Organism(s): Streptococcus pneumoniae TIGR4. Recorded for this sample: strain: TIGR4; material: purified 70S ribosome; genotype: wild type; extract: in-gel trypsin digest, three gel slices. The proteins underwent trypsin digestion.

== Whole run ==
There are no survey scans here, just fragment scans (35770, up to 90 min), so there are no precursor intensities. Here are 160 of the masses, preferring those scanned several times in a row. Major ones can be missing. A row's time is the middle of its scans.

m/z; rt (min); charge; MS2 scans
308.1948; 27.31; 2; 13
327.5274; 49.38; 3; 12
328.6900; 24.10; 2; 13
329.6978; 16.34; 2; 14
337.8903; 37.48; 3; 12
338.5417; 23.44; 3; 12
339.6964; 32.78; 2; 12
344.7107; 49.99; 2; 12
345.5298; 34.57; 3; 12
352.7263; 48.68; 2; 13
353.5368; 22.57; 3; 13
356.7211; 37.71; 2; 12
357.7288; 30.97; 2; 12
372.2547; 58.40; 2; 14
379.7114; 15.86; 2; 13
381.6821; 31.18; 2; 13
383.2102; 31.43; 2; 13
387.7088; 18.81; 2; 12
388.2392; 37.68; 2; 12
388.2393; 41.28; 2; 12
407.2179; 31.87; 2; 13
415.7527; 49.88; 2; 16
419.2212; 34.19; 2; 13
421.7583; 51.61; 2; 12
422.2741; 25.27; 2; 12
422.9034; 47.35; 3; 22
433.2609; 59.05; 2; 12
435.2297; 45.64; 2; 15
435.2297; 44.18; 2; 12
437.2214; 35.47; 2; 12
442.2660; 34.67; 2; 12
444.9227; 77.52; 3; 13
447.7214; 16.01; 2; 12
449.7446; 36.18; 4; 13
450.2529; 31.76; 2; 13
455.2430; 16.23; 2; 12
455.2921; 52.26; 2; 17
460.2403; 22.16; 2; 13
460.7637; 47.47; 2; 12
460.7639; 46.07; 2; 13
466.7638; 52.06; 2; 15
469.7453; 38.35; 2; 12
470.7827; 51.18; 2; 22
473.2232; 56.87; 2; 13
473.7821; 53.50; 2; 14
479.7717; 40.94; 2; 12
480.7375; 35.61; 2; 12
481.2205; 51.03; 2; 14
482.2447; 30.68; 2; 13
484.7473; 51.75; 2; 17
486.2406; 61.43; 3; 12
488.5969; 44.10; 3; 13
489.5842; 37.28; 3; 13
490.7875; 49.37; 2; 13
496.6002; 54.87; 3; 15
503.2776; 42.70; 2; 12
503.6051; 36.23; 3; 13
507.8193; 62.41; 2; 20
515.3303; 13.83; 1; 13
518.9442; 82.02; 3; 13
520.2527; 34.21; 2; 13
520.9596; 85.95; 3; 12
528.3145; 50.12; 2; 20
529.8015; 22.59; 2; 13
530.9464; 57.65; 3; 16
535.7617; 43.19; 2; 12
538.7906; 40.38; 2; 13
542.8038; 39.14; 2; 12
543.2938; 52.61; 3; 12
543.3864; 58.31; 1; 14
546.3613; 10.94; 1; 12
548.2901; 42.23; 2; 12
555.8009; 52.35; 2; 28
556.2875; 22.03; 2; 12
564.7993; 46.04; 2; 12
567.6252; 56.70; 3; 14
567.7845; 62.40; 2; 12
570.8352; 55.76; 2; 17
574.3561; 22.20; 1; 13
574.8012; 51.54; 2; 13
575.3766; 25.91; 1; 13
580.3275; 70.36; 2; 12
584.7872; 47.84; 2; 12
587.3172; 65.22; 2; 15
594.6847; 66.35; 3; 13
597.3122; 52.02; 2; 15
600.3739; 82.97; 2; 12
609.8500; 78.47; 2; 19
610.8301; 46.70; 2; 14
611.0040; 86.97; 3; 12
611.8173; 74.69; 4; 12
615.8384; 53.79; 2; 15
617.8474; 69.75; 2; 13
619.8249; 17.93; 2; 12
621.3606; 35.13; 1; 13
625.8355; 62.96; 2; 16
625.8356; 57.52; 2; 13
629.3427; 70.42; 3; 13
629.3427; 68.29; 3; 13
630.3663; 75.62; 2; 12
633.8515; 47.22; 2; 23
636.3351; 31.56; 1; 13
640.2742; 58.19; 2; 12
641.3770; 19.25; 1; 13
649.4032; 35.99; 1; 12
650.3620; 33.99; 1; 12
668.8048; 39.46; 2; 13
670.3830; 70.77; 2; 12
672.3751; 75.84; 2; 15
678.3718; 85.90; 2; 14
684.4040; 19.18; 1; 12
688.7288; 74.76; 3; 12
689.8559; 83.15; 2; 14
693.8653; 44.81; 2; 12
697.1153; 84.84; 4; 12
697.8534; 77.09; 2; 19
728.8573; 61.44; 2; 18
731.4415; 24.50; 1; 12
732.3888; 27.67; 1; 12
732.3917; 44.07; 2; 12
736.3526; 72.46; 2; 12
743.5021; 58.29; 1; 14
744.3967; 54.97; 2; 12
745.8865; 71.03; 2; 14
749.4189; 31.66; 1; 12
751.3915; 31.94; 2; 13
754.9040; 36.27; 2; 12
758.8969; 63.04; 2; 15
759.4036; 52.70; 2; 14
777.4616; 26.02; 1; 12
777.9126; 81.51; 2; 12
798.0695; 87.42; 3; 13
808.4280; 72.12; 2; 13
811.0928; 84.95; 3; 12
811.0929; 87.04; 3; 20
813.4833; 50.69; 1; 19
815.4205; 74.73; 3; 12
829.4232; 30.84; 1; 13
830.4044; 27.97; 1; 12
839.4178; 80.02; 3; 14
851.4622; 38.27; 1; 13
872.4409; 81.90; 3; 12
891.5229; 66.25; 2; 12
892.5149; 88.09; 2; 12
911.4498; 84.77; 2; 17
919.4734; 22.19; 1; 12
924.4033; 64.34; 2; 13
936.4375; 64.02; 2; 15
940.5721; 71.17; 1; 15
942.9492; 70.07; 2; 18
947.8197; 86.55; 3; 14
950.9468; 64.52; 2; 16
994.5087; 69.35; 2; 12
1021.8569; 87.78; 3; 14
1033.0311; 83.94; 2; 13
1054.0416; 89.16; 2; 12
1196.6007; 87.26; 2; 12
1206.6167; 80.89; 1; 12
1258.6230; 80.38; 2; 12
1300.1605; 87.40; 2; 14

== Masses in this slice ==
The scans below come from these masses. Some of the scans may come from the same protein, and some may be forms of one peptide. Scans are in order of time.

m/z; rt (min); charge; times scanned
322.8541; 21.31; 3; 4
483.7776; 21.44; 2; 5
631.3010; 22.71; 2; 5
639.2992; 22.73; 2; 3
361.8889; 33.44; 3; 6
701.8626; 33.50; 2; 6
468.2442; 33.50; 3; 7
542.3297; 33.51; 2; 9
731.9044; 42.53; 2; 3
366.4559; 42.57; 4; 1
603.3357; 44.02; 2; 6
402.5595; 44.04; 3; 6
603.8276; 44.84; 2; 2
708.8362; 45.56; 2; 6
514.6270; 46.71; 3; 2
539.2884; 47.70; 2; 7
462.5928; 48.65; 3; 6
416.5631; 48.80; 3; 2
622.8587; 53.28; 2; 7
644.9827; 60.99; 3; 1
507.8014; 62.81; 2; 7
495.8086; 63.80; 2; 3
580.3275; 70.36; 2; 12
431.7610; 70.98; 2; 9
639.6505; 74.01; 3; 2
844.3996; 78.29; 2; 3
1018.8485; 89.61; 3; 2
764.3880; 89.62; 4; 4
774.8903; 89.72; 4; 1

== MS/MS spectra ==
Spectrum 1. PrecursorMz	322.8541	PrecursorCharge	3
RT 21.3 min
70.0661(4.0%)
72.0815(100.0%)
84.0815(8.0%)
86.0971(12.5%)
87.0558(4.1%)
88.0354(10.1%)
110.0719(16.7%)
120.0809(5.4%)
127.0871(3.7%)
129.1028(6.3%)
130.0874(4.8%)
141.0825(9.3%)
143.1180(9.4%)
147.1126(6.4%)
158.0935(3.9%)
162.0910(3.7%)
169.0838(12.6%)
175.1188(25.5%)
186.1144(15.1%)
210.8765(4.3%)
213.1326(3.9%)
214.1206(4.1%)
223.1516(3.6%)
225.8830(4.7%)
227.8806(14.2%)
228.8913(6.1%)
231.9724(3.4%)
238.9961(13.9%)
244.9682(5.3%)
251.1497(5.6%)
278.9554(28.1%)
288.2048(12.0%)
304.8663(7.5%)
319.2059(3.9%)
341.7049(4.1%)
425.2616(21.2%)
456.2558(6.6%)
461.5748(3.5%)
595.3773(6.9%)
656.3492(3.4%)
Fragment ions: y1 +R 175.1188, y2 +I 288.2048, y3 +H 425.2616, y3^2+ 213.1326, y5 +GI 595.3773, y6^2+ +S 341.7049, y1-NH3 158.0935, a2 143.1180, internal IH 251.1497, immonium V 72.0815, immonium L/I 86.0971, immonium N 87.0558, immonium H 110.0719
Peptide call: VANSGIHIR, probability 0.98

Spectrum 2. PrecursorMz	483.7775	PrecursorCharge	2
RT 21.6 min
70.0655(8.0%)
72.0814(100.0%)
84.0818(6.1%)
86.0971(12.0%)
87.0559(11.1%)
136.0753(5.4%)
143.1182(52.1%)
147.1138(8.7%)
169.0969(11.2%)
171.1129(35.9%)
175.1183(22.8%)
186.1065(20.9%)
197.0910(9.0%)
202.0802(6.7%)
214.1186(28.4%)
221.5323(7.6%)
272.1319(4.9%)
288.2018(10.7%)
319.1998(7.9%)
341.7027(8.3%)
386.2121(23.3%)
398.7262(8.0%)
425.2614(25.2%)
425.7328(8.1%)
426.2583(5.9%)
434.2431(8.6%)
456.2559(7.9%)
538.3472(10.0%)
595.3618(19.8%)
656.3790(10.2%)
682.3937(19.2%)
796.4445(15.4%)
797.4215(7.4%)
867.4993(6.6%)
Same neutral mass as scan 1, at another charge and at about the same time. Shared peaks include that scan's y1, y2, y3 and y6^2+.
Fragment ions: y1 +R 175.1183, y2 +I 288.2018, y3 +H 425.2614, y4 +I 538.3472, y5 +G 595.3618, y6 +S 682.3937, y6^2+ 341.7027, y7 +N 796.4445, y7^2+ 398.7262, y8^2+ +A 434.2431, b2 +VA 171.1129, y8-NH3^2+ 425.7328, a2 143.1182, internal NS 202.0802, immonium V 72.0814, immonium L/I 86.0971, immonium N 87.0559
Peptide call: VANSGIHIR, probability 0.99

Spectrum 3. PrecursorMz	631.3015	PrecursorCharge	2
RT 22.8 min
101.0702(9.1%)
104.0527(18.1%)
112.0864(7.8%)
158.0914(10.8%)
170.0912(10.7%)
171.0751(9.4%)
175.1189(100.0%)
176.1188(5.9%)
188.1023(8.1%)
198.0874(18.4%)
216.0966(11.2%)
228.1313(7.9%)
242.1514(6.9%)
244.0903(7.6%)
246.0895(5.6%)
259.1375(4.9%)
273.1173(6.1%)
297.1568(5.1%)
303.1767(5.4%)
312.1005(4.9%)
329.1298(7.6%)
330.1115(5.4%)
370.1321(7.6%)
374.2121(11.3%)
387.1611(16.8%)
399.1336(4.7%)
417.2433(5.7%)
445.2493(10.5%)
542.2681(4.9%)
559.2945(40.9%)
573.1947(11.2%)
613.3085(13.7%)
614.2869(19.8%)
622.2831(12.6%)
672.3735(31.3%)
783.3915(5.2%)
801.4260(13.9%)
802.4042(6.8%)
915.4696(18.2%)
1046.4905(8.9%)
Fragment ions: y1 +R 175.1189, y2 +Q 303.1767, y3 +A 374.2121, y4 +A 445.2493, y5 +N 559.2945, y6 +I 672.3735, y7 +E 801.4260, y8 +N 915.4696, y9 +M 1046.4905, b2 +QS 216.0966, y1-NH3 158.0914, y5-NH3 542.2681, b2-H2O 198.0874, b3-H2O 329.1298, b3-NH3 330.1115, b5-NH3 573.1947, a1 101.0702, a2 188.1023, internal IN 228.1313, internal NE 244.0903, internal MN 246.0895, immonium M 104.0527, immonium R-NH3 112.0864
Peptide call: QSMNEINAAQR, probability 0.99

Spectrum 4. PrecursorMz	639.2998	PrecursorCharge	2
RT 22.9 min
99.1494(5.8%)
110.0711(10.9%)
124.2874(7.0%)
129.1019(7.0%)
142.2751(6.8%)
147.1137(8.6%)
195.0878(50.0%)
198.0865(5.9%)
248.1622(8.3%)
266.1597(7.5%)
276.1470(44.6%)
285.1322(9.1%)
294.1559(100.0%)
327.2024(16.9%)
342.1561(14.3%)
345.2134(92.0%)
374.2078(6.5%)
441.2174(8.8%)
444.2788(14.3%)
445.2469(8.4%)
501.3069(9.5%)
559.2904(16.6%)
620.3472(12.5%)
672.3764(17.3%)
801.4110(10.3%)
Against scan 3, the neutral mass is about 16.00 Da heavier. Shared peaks include scan 3's y3, y4, y5, y6 and y7.
Fragment ions: y3 +AQR 374.2078, y4 +A 445.2469, y5 +N 559.2904, y6 +I 672.3764, y7 +E 801.4110, b2-H2O 198.0865
Peptide call: QSM[Oxidation]NEINAAQR, probability 0.90

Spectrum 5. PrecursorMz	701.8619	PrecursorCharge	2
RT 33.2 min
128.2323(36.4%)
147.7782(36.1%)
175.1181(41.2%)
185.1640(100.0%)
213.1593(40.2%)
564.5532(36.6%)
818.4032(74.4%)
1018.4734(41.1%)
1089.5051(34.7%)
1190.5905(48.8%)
Fragment ions: y1 +R 175.1181, y7 818.4032, y9 +AE 1018.4734, y10 +A 1089.5051, b2 +IV 213.1593, a2 185.1640
Peptide call: IVTAAEAEAEKDR, probability 0.90

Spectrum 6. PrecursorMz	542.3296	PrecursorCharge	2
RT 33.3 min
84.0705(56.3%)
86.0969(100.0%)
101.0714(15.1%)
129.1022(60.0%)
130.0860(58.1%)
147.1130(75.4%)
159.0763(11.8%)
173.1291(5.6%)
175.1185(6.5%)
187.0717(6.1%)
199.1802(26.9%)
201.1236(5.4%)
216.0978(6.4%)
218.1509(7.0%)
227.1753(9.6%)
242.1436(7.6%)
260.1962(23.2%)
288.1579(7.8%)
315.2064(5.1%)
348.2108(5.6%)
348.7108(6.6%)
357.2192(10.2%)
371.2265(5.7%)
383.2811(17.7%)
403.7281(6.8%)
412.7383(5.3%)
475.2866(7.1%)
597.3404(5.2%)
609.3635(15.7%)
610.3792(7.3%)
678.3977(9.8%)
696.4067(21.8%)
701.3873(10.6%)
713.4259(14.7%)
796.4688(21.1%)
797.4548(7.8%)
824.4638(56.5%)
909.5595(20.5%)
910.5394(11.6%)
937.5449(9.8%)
Fragment ions: y1 +K 147.1130, y2 +I 260.1962, y4 +SQ 475.2866, y6 +PE 701.3873, b2 +LI 227.1753, b3 +R 383.2811, b5 +PE 609.3635, b6 +S 696.4067, b6^2+ 348.7108, b7 +Q 824.4638, b7^2+ 412.7383, b8 +I 937.5449, y1-H2O 129.1022, y1-NH3 130.0860, y3-NH3 371.2265, b6-H2O 678.3977, b7-H2O^2+ 403.7281, a2 199.1802, a7 796.4688, internal SQ 216.0978, immonium L/I 86.0969, immonium Q 101.0714
Peptide call: LIRPESQIK, probability 0.99

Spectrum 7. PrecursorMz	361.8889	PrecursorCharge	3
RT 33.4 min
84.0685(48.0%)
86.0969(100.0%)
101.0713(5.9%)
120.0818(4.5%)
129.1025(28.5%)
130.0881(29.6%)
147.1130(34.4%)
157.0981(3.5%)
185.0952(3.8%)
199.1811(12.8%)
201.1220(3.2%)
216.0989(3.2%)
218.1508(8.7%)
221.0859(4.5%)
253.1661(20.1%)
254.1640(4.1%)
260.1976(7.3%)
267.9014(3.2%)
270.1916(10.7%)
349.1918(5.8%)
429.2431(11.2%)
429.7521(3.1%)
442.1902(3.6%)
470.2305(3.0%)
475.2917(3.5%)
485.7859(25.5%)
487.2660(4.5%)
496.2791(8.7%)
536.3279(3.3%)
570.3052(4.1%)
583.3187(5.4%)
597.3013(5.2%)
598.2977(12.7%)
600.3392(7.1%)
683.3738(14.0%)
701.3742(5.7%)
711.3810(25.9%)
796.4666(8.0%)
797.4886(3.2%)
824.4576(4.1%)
Same neutral mass as scan 6, in a different charge state and at about the same time. Shared peaks include scan 6's b7, y1, y2, y4 and y6.
Fragment ions: y1 +K 147.1130, y2 +I 260.1976, y4 +SQ 475.2917, y6 +PE 701.3742, y7^2+ +R 429.2431, y8^2+ +I 485.7859, b7 824.4576, y1-H2O 129.1025, y1-NH3 130.0881, y6-H2O 683.3738, a2 199.1811, a7 796.4666, internal SQ 216.0989, internal IR 270.1916, internal PESQ 442.1902, internal RPES 470.2305, immonium L/I 86.0969, immonium Q 101.0713
Peptide call: LIRPESQIK, probability 0.99

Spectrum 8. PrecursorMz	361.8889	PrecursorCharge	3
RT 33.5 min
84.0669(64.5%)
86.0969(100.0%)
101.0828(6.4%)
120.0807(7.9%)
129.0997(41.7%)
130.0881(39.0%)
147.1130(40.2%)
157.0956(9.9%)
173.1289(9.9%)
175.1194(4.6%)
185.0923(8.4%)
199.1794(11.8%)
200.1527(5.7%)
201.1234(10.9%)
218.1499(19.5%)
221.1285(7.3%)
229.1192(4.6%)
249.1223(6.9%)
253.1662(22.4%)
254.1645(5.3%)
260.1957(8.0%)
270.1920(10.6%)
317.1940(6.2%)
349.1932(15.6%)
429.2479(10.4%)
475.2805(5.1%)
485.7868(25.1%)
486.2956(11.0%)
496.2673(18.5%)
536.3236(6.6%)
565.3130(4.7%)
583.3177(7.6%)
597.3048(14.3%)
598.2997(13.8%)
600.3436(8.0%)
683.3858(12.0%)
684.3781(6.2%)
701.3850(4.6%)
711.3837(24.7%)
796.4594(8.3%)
The same precursor as scan 7 and at about the same time. Shared peaks include scan 7's y1, y2, y4, y6, y7^2+ and y8^2+.
Fragment ions: y1 +K 147.1130, y2 +I 260.1957, y4 +SQ 475.2805, y6 +PE 701.3850, y7^2+ +R 429.2479, y8^2+ +I 485.7868, y1-NH3 130.0881, y6-H2O 683.3858, a2 199.1794, immonium L/I 86.0969
Peptide call: LIRPESQIK, probability 0.99

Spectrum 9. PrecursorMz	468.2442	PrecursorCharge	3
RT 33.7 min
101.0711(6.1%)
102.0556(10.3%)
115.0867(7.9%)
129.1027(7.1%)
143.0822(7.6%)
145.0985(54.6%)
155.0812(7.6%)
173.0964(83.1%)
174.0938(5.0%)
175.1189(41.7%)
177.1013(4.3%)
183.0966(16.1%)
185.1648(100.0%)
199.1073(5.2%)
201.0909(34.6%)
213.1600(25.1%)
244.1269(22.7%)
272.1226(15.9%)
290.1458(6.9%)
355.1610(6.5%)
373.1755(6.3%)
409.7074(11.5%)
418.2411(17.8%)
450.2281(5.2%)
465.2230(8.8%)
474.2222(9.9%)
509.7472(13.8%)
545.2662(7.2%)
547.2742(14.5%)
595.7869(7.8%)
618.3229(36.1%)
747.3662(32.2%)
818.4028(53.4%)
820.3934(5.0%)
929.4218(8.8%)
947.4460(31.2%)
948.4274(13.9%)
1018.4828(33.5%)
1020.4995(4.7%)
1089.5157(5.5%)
Same neutral mass as scan 5, in a different charge state. The peaks in common include that scan's b2, y1, y7, y9 and y10.
Fragment ions: y1 +R 175.1189, y2 +D 290.1458, y3 +K 418.2411, y5 +AE 618.3229, y6 +E 747.3662, y7 +A 818.4028, y7^2+ 409.7074, y8 +E 947.4460, y8^2+ 474.2222, y9 +A 1018.4828, y9^2+ 509.7472, y10 +A 1089.5157, y10^2+ 545.2662, y11^2+ +T 595.7869, b2 +IV 213.1600, y8-H2O 929.4218, y8-H2O^2+ 465.2230, a2 185.1648, internal AA-CO 115.0867, internal AA 143.0822, internal AAE 272.1226, internal EKD-H2O 355.1610, internal EKD 373.1755, immonium E 102.0556
Peptide call: IVTAAEAEAEKDR, probability 0.99

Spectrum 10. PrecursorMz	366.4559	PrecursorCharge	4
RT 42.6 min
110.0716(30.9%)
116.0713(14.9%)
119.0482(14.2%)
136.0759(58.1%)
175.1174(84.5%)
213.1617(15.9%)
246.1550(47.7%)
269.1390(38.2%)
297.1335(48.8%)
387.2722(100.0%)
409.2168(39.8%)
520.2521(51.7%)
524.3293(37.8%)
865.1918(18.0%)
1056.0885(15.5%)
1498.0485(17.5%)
Fragment ions: y1 +R 175.1174, y2 +A 246.1550, y3 +Y 409.2168, y4^2+ +Q 269.1390, y4-NH3 520.2521, immonium Y 136.0759
Peptide call: EKKNEIIAQYAR, probability 0.90

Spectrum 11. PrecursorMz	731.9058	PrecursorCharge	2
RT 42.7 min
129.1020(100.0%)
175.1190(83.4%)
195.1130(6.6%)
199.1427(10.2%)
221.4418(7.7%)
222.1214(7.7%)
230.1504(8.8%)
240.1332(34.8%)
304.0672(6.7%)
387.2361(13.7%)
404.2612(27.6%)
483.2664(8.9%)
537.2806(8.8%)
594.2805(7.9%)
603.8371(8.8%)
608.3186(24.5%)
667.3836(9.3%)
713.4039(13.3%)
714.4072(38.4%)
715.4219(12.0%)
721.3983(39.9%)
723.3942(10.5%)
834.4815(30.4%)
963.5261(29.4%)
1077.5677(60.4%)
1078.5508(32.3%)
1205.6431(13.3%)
Fragment ions: y1 +R 175.1190, y4 +QYA 537.2806, y5 +A 608.3186, y6 +I 721.3983, y7 +I 834.4815, y8 +E 963.5261, y9 +N 1077.5677, y11^2+ +KK 667.3836, b2-H2O 240.1332, a2 230.1504, precursor-NH3^2+ 723.3942
Peptide call: EKKNEIIAQYAR, probability 0.99

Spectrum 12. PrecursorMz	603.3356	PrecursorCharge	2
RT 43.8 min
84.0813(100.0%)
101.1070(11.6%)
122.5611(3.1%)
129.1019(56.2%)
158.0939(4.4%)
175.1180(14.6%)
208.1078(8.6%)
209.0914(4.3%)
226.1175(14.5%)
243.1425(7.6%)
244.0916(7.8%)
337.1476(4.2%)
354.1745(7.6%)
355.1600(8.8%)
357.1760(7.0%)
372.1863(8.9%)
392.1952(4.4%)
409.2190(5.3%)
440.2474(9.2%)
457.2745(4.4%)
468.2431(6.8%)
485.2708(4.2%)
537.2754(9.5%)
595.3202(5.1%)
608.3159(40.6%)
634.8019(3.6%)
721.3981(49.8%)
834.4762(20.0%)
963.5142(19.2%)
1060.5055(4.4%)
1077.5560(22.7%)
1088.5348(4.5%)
Compared with scan 11, this peptide measures about 257.14 Da lighter. Shared peaks include that scan's y1, y4, y5, y6, y7, y8 and y9.
Fragment ions: y1 +R 175.1180, y3 +YA 409.2190, y4 +Q 537.2754, y5 +A 608.3159, y6 +I 721.3981, y7 +I 834.4762, y8 +E 963.5142, y9 +N 1077.5560, b2 +KN 243.1425, b3 +E 372.1863, b4 +I 485.2708, y1-NH3 158.0939, y3-NH3 392.1952, b2-NH3 226.1175, b3-H2O 354.1745, b3-NH3 355.1600, b4-NH3 468.2431, a1 101.1070, a4 457.2745, internal NE 244.0916, internal NEI 357.1760, immonium K-NH3 84.0813
Peptide call: KNEIIAQYAR, probability 0.99

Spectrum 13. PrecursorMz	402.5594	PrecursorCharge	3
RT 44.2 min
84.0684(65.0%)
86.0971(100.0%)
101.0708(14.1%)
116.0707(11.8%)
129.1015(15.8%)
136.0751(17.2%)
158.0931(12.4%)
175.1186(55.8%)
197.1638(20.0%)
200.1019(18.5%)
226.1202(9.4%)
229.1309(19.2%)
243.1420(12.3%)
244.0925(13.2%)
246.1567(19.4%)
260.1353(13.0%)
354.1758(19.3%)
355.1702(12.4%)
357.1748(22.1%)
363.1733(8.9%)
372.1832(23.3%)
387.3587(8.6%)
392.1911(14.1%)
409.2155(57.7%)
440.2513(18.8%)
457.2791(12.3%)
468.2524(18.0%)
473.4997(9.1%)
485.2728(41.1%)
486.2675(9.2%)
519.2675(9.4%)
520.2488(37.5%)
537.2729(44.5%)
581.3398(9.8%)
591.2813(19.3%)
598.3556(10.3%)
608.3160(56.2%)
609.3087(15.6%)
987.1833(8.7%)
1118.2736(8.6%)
Same neutral mass as scan 12, in a different charge state and at about the same time. Shared peaks include scan 12's b2, b3, b4, y1, y3, y4 and y5.
Fragment ions: y1 +R 175.1186, y2 +A 246.1567, y3 +Y 409.2155, y4 +Q 537.2729, y5 +A 608.3160, b2 +KN 243.1420, b3 +E 372.1832, b4 +I 485.2728, b5 +I 598.3556, y1-NH3 158.0931, y2-NH3 229.1309, y3-NH3 392.1911, y4-H2O 519.2675, y4-NH3 520.2488, y5-NH3 591.2813, b2-NH3 226.1202, b3-H2O 354.1758, b4-NH3 468.2524, b5-NH3 581.3398, a4 457.2791, internal AQ 200.1019, internal NE 244.0925, internal NEI 357.1748, immonium L/I 86.0971, immonium Q 101.0708, immonium Y 136.0751
Peptide call: KNEIIAQYAR, probability 0.99

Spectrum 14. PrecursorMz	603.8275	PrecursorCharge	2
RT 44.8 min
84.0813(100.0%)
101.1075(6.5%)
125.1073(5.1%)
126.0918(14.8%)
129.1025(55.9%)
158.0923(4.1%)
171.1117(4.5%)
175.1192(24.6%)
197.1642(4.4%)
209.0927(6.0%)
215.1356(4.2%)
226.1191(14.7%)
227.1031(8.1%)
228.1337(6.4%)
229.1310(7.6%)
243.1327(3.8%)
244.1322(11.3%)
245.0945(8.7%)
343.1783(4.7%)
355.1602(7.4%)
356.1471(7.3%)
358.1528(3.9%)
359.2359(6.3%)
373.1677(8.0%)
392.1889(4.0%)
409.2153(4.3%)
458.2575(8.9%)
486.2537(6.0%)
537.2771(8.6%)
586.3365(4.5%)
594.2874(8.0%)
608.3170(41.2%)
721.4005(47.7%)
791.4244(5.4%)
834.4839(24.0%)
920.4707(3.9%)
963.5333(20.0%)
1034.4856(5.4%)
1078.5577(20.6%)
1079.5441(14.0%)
Compared with scan 12, the neutral mass is about 0.98 Da heavier. Shared peaks include scan 12's y1, y3, y4, y5, y6, y7 and y8. Moved by the same mass: that scan's b2 to 244.1322, b3 to 373.1677, b4 to 486.2537, y9 to 1078.5577.
Fragment ions: y1 +R 175.1192, y3 +YA 409.2153, y4 +Q 537.2771, y5 +A 608.3170, y6 +I 721.4005, y7 +I 834.4839, y8 +E 963.5333, y9 +N[Deamidated] 1078.5577, b2 +KN[Deamidated] 244.1322, b3 +E 373.1677, b4 +I 486.2537, y1-NH3 158.0923, y2-NH3 229.1310, y3-NH3 392.1889, b2-H2O 226.1191, b2-NH3 227.1031, b3-H2O 355.1602, b3-NH3 356.1471, a1 101.1075, internal EI 243.1327, immonium K-NH3 84.0813
Peptide call: KN[Deamidated]EIIAQYAR, probability 0.99

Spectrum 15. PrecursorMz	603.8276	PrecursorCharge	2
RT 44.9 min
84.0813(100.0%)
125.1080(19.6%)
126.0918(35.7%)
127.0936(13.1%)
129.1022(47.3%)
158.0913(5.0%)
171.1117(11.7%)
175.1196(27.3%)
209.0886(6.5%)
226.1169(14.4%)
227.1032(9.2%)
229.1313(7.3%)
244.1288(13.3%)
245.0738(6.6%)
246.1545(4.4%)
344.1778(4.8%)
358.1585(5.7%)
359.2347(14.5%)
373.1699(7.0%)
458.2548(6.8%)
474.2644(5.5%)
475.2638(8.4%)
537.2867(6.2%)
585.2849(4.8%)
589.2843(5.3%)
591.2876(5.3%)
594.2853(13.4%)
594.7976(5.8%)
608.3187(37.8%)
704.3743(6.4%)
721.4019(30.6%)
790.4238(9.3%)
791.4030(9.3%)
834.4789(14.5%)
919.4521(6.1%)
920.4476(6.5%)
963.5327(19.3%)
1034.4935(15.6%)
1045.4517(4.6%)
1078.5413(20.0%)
The same precursor as scan 14 and at about the same time. Shared peaks include that scan's b3, y1, y4, y5, y6, y7, y8 and y9.
Fragment ions: y1 +R 175.1196, y2 +A 246.1545, y4 +QY 537.2867, y5 +A 608.3187, y6 +I 721.4019, y7 +I 834.4789, y8 +E 963.5327, y9 +N[Deamidated] 1078.5413, b2 +KN[Deamidated] 244.1288, b3 +E 373.1699, y1-NH3 158.0913, y2-NH3 229.1313, y5-NH3 591.2876, y6-NH3 704.3743, b2-H2O 226.1169, b2-NH3 227.1032, internal N[Deamidated]EI 358.1585, immonium K-NH3 84.0813
Peptide call: KN[Deamidated]EIIAQYAR, probability 0.99

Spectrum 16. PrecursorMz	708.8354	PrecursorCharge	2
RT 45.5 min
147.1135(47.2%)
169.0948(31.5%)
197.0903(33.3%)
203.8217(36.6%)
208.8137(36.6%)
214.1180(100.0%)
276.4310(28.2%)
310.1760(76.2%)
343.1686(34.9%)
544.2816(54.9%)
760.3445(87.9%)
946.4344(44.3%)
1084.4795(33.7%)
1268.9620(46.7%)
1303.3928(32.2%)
Fragment ions: y1 +K 147.1135, y2 +Y 310.1760, y4 +AY 544.2816, y6 +TD 760.3445, y8 +SV 946.4344, b2 +VN 214.1180, b2-NH3 197.0903
Peptide call: VNEQSVTDAYYK, probability 0.99

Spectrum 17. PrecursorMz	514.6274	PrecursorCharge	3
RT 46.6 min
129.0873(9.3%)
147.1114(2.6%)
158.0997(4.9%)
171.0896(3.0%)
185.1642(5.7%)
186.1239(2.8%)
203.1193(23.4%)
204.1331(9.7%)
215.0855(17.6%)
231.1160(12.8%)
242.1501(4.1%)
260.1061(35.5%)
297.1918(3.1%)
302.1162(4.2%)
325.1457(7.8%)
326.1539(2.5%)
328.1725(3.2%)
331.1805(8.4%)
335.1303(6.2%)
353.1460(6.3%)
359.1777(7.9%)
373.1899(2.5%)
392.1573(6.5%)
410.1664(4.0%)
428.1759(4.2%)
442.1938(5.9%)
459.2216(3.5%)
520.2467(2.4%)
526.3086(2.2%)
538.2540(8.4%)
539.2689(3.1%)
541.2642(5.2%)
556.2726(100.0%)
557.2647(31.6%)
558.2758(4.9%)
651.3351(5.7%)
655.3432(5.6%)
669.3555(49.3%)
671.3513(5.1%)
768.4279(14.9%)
Fragment ions: y1 +K 147.1114, b5 526.3086, b6 +E 655.3432, b7 +L 768.4279
Peptide call: RVAAQELAEADKIK, probability 0.90

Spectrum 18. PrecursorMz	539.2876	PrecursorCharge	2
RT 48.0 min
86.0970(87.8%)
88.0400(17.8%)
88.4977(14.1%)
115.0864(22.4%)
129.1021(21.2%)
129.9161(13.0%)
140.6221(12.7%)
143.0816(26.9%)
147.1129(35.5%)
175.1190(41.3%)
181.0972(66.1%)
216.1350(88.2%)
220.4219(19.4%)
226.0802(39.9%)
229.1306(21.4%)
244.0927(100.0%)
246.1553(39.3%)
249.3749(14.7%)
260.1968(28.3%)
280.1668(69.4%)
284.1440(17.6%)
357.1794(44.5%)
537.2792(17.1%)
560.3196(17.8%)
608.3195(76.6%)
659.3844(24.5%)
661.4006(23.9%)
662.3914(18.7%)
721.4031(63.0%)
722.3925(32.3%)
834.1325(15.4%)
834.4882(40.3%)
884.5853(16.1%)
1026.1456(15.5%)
Relative to scan 13, this peptide measures about 128.10 Da lighter. The peaks in common include that scan's y1, y2, y4 and y5. Moved by the same mass: scan 13's b3 to 244.0927 (b2 here), b4 to 357.1794 (b3 here).
Fragment ions: y1 +R 175.1190, y2 +A 246.1553, y4 +QY 537.2792, y5 +A 608.3195, y6 +I 721.4031, y7 +I 834.4882, b2 +NE 244.0927, b3 +I 357.1794, y2-NH3 229.1306, b2-H2O 226.0802, immonium L/I 86.0970
Peptide call: NEIIAQYAR, probability 0.99

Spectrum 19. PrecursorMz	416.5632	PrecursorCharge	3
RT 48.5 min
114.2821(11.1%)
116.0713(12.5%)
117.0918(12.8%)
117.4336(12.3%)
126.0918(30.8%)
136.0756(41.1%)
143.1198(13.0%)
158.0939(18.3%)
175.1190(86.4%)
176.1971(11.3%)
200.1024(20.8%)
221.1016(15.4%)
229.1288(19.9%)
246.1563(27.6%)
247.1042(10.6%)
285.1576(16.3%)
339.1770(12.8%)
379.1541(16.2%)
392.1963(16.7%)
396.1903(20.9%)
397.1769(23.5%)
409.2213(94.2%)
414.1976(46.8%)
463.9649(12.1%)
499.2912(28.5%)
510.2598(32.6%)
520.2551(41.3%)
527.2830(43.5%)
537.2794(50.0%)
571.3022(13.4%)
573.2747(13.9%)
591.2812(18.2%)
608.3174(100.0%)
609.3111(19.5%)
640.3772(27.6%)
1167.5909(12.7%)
Compared with scan 12, the neutral mass is about 42.01 Da heavier. Shared peaks include scan 12's y1, y3, y4 and y5. Shifted by that mass: scan 12's b2 to 285.1576, b3 to 414.1976, b4 to 527.2830.
Fragment ions: y1 +R 175.1190, y2 +A 246.1563, y3 +Y 409.2213, y4 +Q 537.2794, y5 +A 608.3174, b2 +[Acetyl]-KN 285.1576, b3 +E 414.1976, b4 +I 527.2830, b5 +I 640.3772, y1-NH3 158.0939, y2-NH3 229.1288, y3-NH3 392.1963, y4-NH3 520.2551, b3-H2O 396.1903, b3-NH3 397.1769, b4-NH3 510.2598, a1 143.1198, a4 499.2912, internal AQ 200.1024, immonium Y 136.0756
Peptide call: [Acetyl]-KNEIIAQYAR, probability 0.90

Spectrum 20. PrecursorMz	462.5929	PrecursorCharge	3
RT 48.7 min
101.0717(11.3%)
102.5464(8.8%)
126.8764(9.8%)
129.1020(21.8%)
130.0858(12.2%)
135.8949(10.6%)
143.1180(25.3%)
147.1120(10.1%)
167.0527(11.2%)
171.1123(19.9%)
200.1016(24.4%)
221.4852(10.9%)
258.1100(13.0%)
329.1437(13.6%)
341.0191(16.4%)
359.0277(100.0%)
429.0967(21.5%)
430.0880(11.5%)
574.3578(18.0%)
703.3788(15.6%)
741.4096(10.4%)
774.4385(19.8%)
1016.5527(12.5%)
Fragment ions: y1 +K 147.1120, y5 574.3578, y7 +AE 774.4385, y9 +EL 1016.5527, b2 +VA 171.1123, y1-H2O 129.1020, y1-NH3 130.0858, a2 143.1180, internal AQE 329.1437, immonium Q 101.0717
Peptide call: VAAQELAEADKIK, probability 0.90

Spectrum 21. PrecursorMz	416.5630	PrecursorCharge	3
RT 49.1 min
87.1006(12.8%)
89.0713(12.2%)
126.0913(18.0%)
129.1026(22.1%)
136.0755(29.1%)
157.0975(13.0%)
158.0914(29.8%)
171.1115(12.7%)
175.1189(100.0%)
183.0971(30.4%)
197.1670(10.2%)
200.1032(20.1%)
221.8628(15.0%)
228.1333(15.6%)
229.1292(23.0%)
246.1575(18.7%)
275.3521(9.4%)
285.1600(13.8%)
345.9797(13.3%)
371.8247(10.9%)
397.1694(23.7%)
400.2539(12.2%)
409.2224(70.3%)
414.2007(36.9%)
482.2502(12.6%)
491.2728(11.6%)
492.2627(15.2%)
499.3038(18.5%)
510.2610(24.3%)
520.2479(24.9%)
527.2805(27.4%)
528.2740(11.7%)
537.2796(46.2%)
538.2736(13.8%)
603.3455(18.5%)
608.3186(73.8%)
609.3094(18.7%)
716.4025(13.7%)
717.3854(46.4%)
Same precursor as scan 19. The peaks in common include that scan's b2, b3, b4, y1, y2, y3, y4 and y5.
Fragment ions: y1 +R 175.1189, y2 +A 246.1575, y3 +Y 409.2224, y4 +Q 537.2796, y5 +A 608.3186, b1 +[Acetyl]-K 171.1115, b2 +N 285.1600, b3 +E 414.2007, b4 +I 527.2805, y1-NH3 158.0914, y2-NH3 229.1292, y4-NH3 520.2479, b3-NH3 397.1694, b4-NH3 510.2610, b9-H2O^2+ 528.2740, internal AQ 200.1032, immonium Y 136.0755
Peptide call: [Acetyl]-KNEIIAQYAR, probability 0.85; alternatively other, probability 0.15

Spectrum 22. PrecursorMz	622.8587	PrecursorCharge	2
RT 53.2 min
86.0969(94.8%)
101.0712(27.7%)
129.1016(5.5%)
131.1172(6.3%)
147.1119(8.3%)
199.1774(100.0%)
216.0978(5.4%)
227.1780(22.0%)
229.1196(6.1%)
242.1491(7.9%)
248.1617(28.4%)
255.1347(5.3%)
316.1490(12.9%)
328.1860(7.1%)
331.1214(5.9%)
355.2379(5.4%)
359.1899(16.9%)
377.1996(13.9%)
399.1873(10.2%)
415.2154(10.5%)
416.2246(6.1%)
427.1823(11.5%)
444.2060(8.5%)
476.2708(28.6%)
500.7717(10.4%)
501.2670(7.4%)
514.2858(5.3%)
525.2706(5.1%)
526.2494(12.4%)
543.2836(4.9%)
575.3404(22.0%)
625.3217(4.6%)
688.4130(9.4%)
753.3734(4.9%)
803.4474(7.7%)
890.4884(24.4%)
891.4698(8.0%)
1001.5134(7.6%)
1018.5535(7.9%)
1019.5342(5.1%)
Fragment ions: y1 +K 147.1119, y2 +T 248.1617, y3 +E 377.1996, y4 +V 476.2708, y5 +V 575.3404, y6 +I 688.4130, y7 +D 803.4474, y8 +S 890.4884, y9 +Q 1018.5535, b2 +LL 227.1780, b3 +Q 355.2379, y1-H2O 129.1016, y3-H2O 359.1899, y9-NH3 1001.5134, y9-H2O^2+ 500.7717, y9-NH3^2+ 501.2670, a2 199.1774, internal QS 216.0978, internal DI 229.1196, internal LQ 242.1491, internal SDI 316.1490, internal DIV 328.1860, internal LQSD 444.2060, immonium L/I 86.0969, immonium Q 101.0712
Peptide call: LLQSDIVVETK, probability 0.99

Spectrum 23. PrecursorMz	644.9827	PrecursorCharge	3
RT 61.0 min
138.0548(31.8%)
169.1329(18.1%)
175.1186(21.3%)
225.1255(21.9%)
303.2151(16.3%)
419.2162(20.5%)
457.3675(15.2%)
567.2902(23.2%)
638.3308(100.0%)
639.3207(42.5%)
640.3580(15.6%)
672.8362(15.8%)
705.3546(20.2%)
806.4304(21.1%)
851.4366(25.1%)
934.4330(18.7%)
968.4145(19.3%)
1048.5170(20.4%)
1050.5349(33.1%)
Fragment ions: y1 +R 175.1186, y4 +TQY 567.2902, y5 +A 638.3308, y7 +NV 851.4366, b6 705.3546
Peptide call: TKDNVFVMM[Oxidation]NVATQYR, probability 0.45; alternatively TKDNVFVM[Oxidation]MNVATQYR, probability 0.45

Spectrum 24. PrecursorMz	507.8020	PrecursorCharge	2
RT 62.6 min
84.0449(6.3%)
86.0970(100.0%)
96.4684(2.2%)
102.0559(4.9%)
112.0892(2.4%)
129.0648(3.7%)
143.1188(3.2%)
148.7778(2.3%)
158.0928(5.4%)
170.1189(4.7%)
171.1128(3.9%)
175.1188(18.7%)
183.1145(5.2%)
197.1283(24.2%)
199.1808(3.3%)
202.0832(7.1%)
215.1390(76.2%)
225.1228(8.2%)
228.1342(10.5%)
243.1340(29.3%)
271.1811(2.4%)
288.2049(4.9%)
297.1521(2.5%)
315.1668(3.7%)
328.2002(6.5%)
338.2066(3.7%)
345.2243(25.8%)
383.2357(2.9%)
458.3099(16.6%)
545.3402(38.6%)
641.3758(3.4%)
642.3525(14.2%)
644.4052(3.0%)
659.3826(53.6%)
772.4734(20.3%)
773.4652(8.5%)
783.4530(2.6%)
Fragment ions: y1 +R 175.1188, y2 +L 288.2049, y3 +G 345.2243, y4 +L 458.3099, y5 +S 545.3402, y6 +N 659.3826, y7 +I 772.4734, b2 +EL 243.1340, y1-NH3 158.0928, y3-NH3 328.2002, y6-H2O 641.3758, y6-NH3 642.3525, b2-H2O 225.1228, b3-H2O 338.2066, a1 102.0559, a2 215.1390, internal LG-CO 143.1188, internal LG 171.1128, internal NS 202.0832, internal IN 228.1342, internal INS 315.1668, immonium E-H2O 84.0449, immonium L/I 86.0970
Peptide call: ELINSLGLR, probability 0.99

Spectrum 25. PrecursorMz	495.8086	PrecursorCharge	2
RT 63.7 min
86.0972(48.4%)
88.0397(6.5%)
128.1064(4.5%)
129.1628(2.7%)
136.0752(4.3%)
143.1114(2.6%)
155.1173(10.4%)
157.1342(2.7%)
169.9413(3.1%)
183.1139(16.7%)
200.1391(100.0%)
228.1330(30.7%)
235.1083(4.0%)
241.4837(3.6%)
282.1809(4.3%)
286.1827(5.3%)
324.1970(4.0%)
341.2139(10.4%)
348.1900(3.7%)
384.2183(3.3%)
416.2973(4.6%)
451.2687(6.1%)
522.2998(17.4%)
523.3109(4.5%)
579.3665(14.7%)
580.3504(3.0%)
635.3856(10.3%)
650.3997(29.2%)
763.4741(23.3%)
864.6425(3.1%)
Fragment ions: y3 +LRK 416.2973, y4 +Y 579.3665, y5 +A 650.3997, y6 +L 763.4741, b2 +NL 228.1330, b3 +L 341.2139, y2-NH3 286.1827, b3-NH3 324.1970, a2 200.1391, internal AY 235.1083, internal LAY 348.1900, immonium L/I 86.0972, immonium Y 136.0752
Peptide call: NLLAYLRK, probability 0.95

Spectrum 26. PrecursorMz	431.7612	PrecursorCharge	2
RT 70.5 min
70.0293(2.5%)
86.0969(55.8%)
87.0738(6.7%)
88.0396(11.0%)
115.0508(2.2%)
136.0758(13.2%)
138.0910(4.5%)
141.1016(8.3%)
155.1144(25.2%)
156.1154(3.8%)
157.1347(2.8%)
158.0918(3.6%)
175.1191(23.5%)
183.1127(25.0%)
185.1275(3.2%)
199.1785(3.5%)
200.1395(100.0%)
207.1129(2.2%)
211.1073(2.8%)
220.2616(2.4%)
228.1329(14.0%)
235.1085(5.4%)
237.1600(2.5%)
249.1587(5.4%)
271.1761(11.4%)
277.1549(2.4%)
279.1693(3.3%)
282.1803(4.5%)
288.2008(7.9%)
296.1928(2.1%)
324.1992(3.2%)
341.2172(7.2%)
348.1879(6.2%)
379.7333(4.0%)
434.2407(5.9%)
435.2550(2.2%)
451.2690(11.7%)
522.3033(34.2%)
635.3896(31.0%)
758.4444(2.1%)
Relative to scan 25, the neutral mass is about 128.09 Da lighter. The peaks in common include scan 25's b2 and b3. Moved by the same mass: that scan's y3 to 288.2008 (y2 here), y4 to 451.2690 (y3 here), y5 to 522.3033 (y4 here), y6 to 635.3896 (y5 here).
Fragment ions: y1 +R 175.1191, y2 +L 288.2008, y3 +Y 451.2690, y4 +A 522.3033, y5 +L 635.3896, b2 +NL 228.1329, b3 +L 341.2172, y1-NH3 158.0918, y2-NH3 271.1761, y3-NH3 434.2407, b2-NH3 211.1073, a2 200.1395, internal LA-CO 157.1347, internal LA 185.1275, internal AY-CO 207.1129, internal AY 235.1085, internal YL-CO 249.1587, internal YL 277.1549, immonium L/I 86.0969, immonium Y 136.0758
Peptide call: NLLAYLR, probability 0.99

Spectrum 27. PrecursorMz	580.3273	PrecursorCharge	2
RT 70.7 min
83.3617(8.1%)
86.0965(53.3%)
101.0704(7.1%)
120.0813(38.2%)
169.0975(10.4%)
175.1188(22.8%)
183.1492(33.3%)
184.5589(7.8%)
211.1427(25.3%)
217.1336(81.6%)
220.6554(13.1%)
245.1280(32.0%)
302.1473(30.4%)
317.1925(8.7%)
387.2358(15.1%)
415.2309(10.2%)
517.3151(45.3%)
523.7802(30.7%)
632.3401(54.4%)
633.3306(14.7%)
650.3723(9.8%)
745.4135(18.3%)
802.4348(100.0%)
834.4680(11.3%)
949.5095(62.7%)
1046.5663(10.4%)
Fragment ions: y1 +R 175.1188, y3 +AA 317.1925, y5 +SI 517.3151, y6 +D 632.3401, y7 +I 745.4135, y8 +G 802.4348, y9 +F 949.5095, y10 +P 1046.5663, y10^2+ 523.7802, b2 +LP 211.1427, b4 +FG 415.2309, a2 183.1492, a4 387.2358, internal PF-CO 217.1336, internal PF 245.1280, internal PFG 302.1473, immonium L/I 86.0965, immonium F 120.0813
Peptide call: LPFGIDSIAAR, probability 0.99

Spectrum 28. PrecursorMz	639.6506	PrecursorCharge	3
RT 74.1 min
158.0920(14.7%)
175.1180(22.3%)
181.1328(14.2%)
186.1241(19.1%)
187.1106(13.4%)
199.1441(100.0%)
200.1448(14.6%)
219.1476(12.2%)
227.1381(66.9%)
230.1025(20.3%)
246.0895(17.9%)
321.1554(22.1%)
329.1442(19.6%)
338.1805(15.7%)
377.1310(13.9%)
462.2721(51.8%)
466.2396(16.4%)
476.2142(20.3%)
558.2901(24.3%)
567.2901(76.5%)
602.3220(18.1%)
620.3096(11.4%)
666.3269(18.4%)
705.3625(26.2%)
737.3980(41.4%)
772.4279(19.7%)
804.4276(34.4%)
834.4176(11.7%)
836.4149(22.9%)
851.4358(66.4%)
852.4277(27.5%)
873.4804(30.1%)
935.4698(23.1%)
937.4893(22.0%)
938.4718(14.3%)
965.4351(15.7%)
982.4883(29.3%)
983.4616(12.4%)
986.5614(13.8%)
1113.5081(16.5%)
Fragment ions: y1 +R 175.1180, y2 +Y 338.1805, y3 +Q 466.2396, y4 +T 567.2901, y6 +VA 737.3980, y7 +N 851.4358, y8 +M 982.4883, y9 +M 1113.5081, b5 558.2901, b6 +F 705.3625, b7 +V 804.4276, b8 +M 935.4698, y1-NH3 158.0920, y2-NH3 321.1554, y5-H2O 620.3096, y7-NH3 834.4176, y8-NH3 965.4351, internal MN 246.0895, internal DNV 329.1442, internal MMN 377.1310, internal DNVF 476.2142
Peptide call: TKDNVFVMMNVATQYR, probability 0.99

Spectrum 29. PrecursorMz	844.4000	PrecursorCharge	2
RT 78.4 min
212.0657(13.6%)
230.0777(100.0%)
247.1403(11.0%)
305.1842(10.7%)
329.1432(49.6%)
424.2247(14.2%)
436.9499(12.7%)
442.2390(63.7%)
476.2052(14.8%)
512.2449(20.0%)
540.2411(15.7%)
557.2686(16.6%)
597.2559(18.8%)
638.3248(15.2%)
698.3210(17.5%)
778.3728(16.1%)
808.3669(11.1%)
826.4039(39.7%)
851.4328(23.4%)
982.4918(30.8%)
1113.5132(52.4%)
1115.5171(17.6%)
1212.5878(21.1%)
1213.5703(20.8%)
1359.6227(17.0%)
Relative to scan 28, this peptide measures about 229.14 Da lighter. The peaks in common include scan 28's y7, y8 and y9. Moved by the same mass: that scan's b5 to 329.1432 (b3 here).
Fragment ions: y5 638.3248, y7 +NV 851.4328, y8 +M 982.4918, y9 +M 1113.5132, y9^2+ 557.2686, y10 +V 1212.5878, b2 +DN 230.0777, b3 +V 329.1432, b4 +F 476.2052, y13-NH3^2+ 778.3728, b2-H2O 212.0657
Peptide call: DNVFVMMNVATQYR, probability 0.99

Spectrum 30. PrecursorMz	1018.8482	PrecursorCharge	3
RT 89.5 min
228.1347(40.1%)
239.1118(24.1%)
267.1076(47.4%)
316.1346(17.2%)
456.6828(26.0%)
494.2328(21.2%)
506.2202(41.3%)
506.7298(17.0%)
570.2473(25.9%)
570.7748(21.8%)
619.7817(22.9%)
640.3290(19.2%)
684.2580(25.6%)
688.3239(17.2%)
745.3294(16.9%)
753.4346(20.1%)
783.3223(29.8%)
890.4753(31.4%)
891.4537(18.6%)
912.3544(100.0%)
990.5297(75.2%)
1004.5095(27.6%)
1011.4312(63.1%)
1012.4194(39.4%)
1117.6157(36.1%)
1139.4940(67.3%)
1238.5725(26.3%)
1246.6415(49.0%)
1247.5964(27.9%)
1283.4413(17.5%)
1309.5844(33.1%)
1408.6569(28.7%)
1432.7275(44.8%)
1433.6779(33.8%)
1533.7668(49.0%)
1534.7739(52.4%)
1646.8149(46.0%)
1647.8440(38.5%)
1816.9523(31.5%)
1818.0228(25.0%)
Fragment ions: y5 640.3290, y6 +L 753.4346, y7 +H 890.4753, y8 +N 1004.5095, y9 +I 1117.6157, y10 +E 1246.6415, y11 +W 1432.7275, y12 +T 1533.7668, y15 +AVL 1816.9523, b2 +HE 267.1076, b7 684.2580, b8 +V 783.3223, b9 +E 912.3544, b9^2+ 456.6828, b10 +V 1011.4312, b10^2+ 506.2202, b11 +Q 1139.4940, b11^2+ 570.2473, b12 +V 1238.5725, b12^2+ 619.7817, b13 +A 1309.5844, b14 +V 1408.6569, a2 239.1118, internal VQ 228.1347, internal EINH 494.2328, y12 iso1 1534.7739
Peptide call: HEGDTGSVEVQVAVLTWEINHLNEHIK, probability 0.99

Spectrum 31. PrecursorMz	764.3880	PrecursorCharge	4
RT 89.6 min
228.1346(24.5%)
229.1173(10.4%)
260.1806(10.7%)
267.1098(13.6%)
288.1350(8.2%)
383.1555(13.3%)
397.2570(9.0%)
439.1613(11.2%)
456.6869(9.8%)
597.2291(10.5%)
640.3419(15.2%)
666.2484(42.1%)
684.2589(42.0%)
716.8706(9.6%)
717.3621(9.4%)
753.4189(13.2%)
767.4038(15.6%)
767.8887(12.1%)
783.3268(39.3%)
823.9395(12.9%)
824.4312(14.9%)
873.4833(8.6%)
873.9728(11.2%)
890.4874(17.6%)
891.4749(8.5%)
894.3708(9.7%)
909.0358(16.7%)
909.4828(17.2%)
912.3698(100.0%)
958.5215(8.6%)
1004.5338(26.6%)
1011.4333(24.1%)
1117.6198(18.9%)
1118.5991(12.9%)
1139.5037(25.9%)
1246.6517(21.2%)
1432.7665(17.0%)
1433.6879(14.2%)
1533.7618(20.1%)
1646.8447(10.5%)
The same neutral mass as scan 30, in a different charge state and at about the same time. The peaks in common include that scan's b10, b11, y5, y6, y7, y9, y10 and y12.
Fragment ions: y3 +HIK 397.2570, y5 +NE 640.3419, y6 +L 753.4189, y7 +H 890.4874, y8 +N 1004.5338, y9 +I 1117.6198, y10 +E 1246.6517, y11^2+ +W 716.8706, y12 +T 1533.7618, y12^2+ 767.4038, y13 +L 1646.8447, y13^2+ 823.9395, y14^2+ +V 873.4833, y16^2+ +VA 958.5215, b2 +HE 267.1098, b4 +GD 439.1613, b6 +TG 597.2291, b7 +S 684.2589, b8 +V 783.3268, b9 +E 912.3698, b9^2+ 456.6869, b10 +V 1011.4333, b11 +Q 1139.5037, b7-H2O 666.2484, b8-H2O^2+ 383.1555, b9-H2O 894.3708, internal VQ 228.1346, internal VE 229.1173, internal TW 288.1350
Peptide call: HEGDTGSVEVQVAVLTWEINHLNEHIK, probability 0.99

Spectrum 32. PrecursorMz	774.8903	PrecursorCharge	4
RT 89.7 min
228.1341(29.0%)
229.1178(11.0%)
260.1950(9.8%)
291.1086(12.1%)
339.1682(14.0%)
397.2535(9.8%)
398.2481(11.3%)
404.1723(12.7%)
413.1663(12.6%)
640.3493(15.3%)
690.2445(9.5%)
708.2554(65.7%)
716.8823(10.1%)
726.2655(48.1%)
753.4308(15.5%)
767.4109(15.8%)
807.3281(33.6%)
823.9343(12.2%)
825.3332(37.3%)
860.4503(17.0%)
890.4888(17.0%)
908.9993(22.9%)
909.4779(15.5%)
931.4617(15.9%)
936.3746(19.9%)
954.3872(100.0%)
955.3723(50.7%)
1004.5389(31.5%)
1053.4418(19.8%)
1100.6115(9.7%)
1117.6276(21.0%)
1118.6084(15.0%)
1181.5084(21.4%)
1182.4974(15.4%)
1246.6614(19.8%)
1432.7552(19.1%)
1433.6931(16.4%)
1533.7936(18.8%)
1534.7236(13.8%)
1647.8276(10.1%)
Compared with scan 31, this peptide measures about 42.01 Da heavier. The peaks in common include that scan's y7, y8, y9, y10, y11^2+, y12, y12^2+ and y13^2+. Moved by the same mass: scan 31's b7 to 726.2655, b8 to 825.3332, b9 to 954.3872, b10 to 1053.4418, b11 to 1181.5084.
Fragment ions: y2 +IK 260.1950, y3 +H 397.2535, y5 +NE 640.3493, y6 +L 753.4308, y7 +H 890.4888, y8 +N 1004.5389, y9 +I 1117.6276, y10 +E 1246.6614, y11 +W 1432.7552, y11^2+ 716.8823, y12 +T 1533.7936, y12^2+ 767.4109, y13^2+ +L 823.9343, y15^2+ +AV 908.9993, b7 726.2655, b8 +V 825.3332, b8^2+ 413.1663, b9 +E 954.3872, b10 +V 1053.4418, b11 +Q 1181.5084, y9-NH3 1100.6115, b2-H2O 291.1086, b7-H2O 708.2554, b8-H2O 807.3281, b8-H2O^2+ 404.1723, b9-H2O 936.3746, b16-NH3 1647.8276, internal VQ 228.1341, internal VE 229.1178
Peptide call: [Acetyl]-HEGDTGSVEVQVAVLTWEINHLNEHIK, probability 0.85; alternatively other, probability 0.15

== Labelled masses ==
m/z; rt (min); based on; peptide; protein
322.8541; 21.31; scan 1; VANSGIHIR; SPFH domain/Band 7 family (A0A0H2US83)
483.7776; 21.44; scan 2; VANSGIHIR; SPFH domain/Band 7 family (A0A0H2US83)
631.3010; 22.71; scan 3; QSMNEINAAQR; SPFH domain/Band 7 family (A0A0H2US83)
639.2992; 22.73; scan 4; QSM[Oxidation]NEINAAQR; SPFH domain/Band 7 family (A0A0H2US83)
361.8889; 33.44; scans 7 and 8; LIRPESQIK; SPFH domain/Band 7 family (A0A0H2US83)
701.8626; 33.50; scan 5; IVTAAEAEAEKDR; SPFH domain/Band 7 family (A0A0H2US83)
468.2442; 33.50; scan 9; IVTAAEAEAEKDR; SPFH domain/Band 7 family (A0A0H2US83)
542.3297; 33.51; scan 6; LIRPESQIK; SPFH domain/Band 7 family (A0A0H2US83)
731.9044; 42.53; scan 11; EKKNEIIAQYAR; rpsO
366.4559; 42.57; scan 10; EKKNEIIAQYAR; rpsO
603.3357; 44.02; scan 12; KNEIIAQYAR; rpsO
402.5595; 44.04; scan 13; KNEIIAQYAR; rpsO
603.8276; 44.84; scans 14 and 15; KN[Deamidated]EIIAQYAR; rpsO
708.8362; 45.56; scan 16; VNEQSVTDAYYK; SPFH domain/Band 7 family (A0A0H2US83)
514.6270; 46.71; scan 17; RVAAQELAEADKIK; SPFH domain/Band 7 family (A0A0H2US83)
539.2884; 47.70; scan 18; NEIIAQYAR; rpsO
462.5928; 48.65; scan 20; VAAQELAEADKIK; SPFH domain/Band 7 family (A0A0H2US83)
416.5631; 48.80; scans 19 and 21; [Acetyl]-KNEIIAQYAR; rpsO
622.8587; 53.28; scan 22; LLQSDIVVETK; SPFH domain/Band 7 family (A0A0H2US83)
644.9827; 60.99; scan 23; TKDNVFVMM[Oxidation]NVATQYR (site uncertain); SPFH domain/Band 7 family (A0A0H2US83)
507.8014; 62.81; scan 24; ELINSLGLR; rpsO
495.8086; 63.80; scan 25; NLLAYLRK; rpsO
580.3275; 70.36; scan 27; LPFGIDSIAAR; SPFH domain/Band 7 family (A0A0H2US83)
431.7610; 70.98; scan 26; NLLAYLR; rpsO
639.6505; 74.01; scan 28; TKDNVFVMMNVATQYR; SPFH domain/Band 7 family (A0A0H2US83)
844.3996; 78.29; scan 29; DNVFVMMNVATQYR; SPFH domain/Band 7 family (A0A0H2US83)
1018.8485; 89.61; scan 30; HEGDTGSVEVQVAVLTWEINHLNEHIK; rpsO
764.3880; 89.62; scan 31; HEGDTGSVEVQVAVLTWEINHLNEHIK; rpsO
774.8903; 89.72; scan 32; [Acetyl]-HEGDTGSVEVQVAVLTWEINHLNEHIK; rpsO

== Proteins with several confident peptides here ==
- Scans 1, 2, 3, 4, 5, 6, 7, 8, 9, 16, 17, 20, 22, 23, 27, 28 and 29: 11 peptides of SPFH domain/Band 7 family (SP_2156, A0A0H2US83). These scans cover residues 19-38, 43-90, 151-161 and 163-189 of its 274 residues.
- Scans 10, 11, 12, 13, 14, 15, 18, 19, 21, 24, 25, 26, 30, 31 and 32: 7 peptides of Small ribosomal subunit protein uS15 (rpsO, Q97PI9). These scans cover residues 6-44, 65-72 and 80-88 of its 89 residues.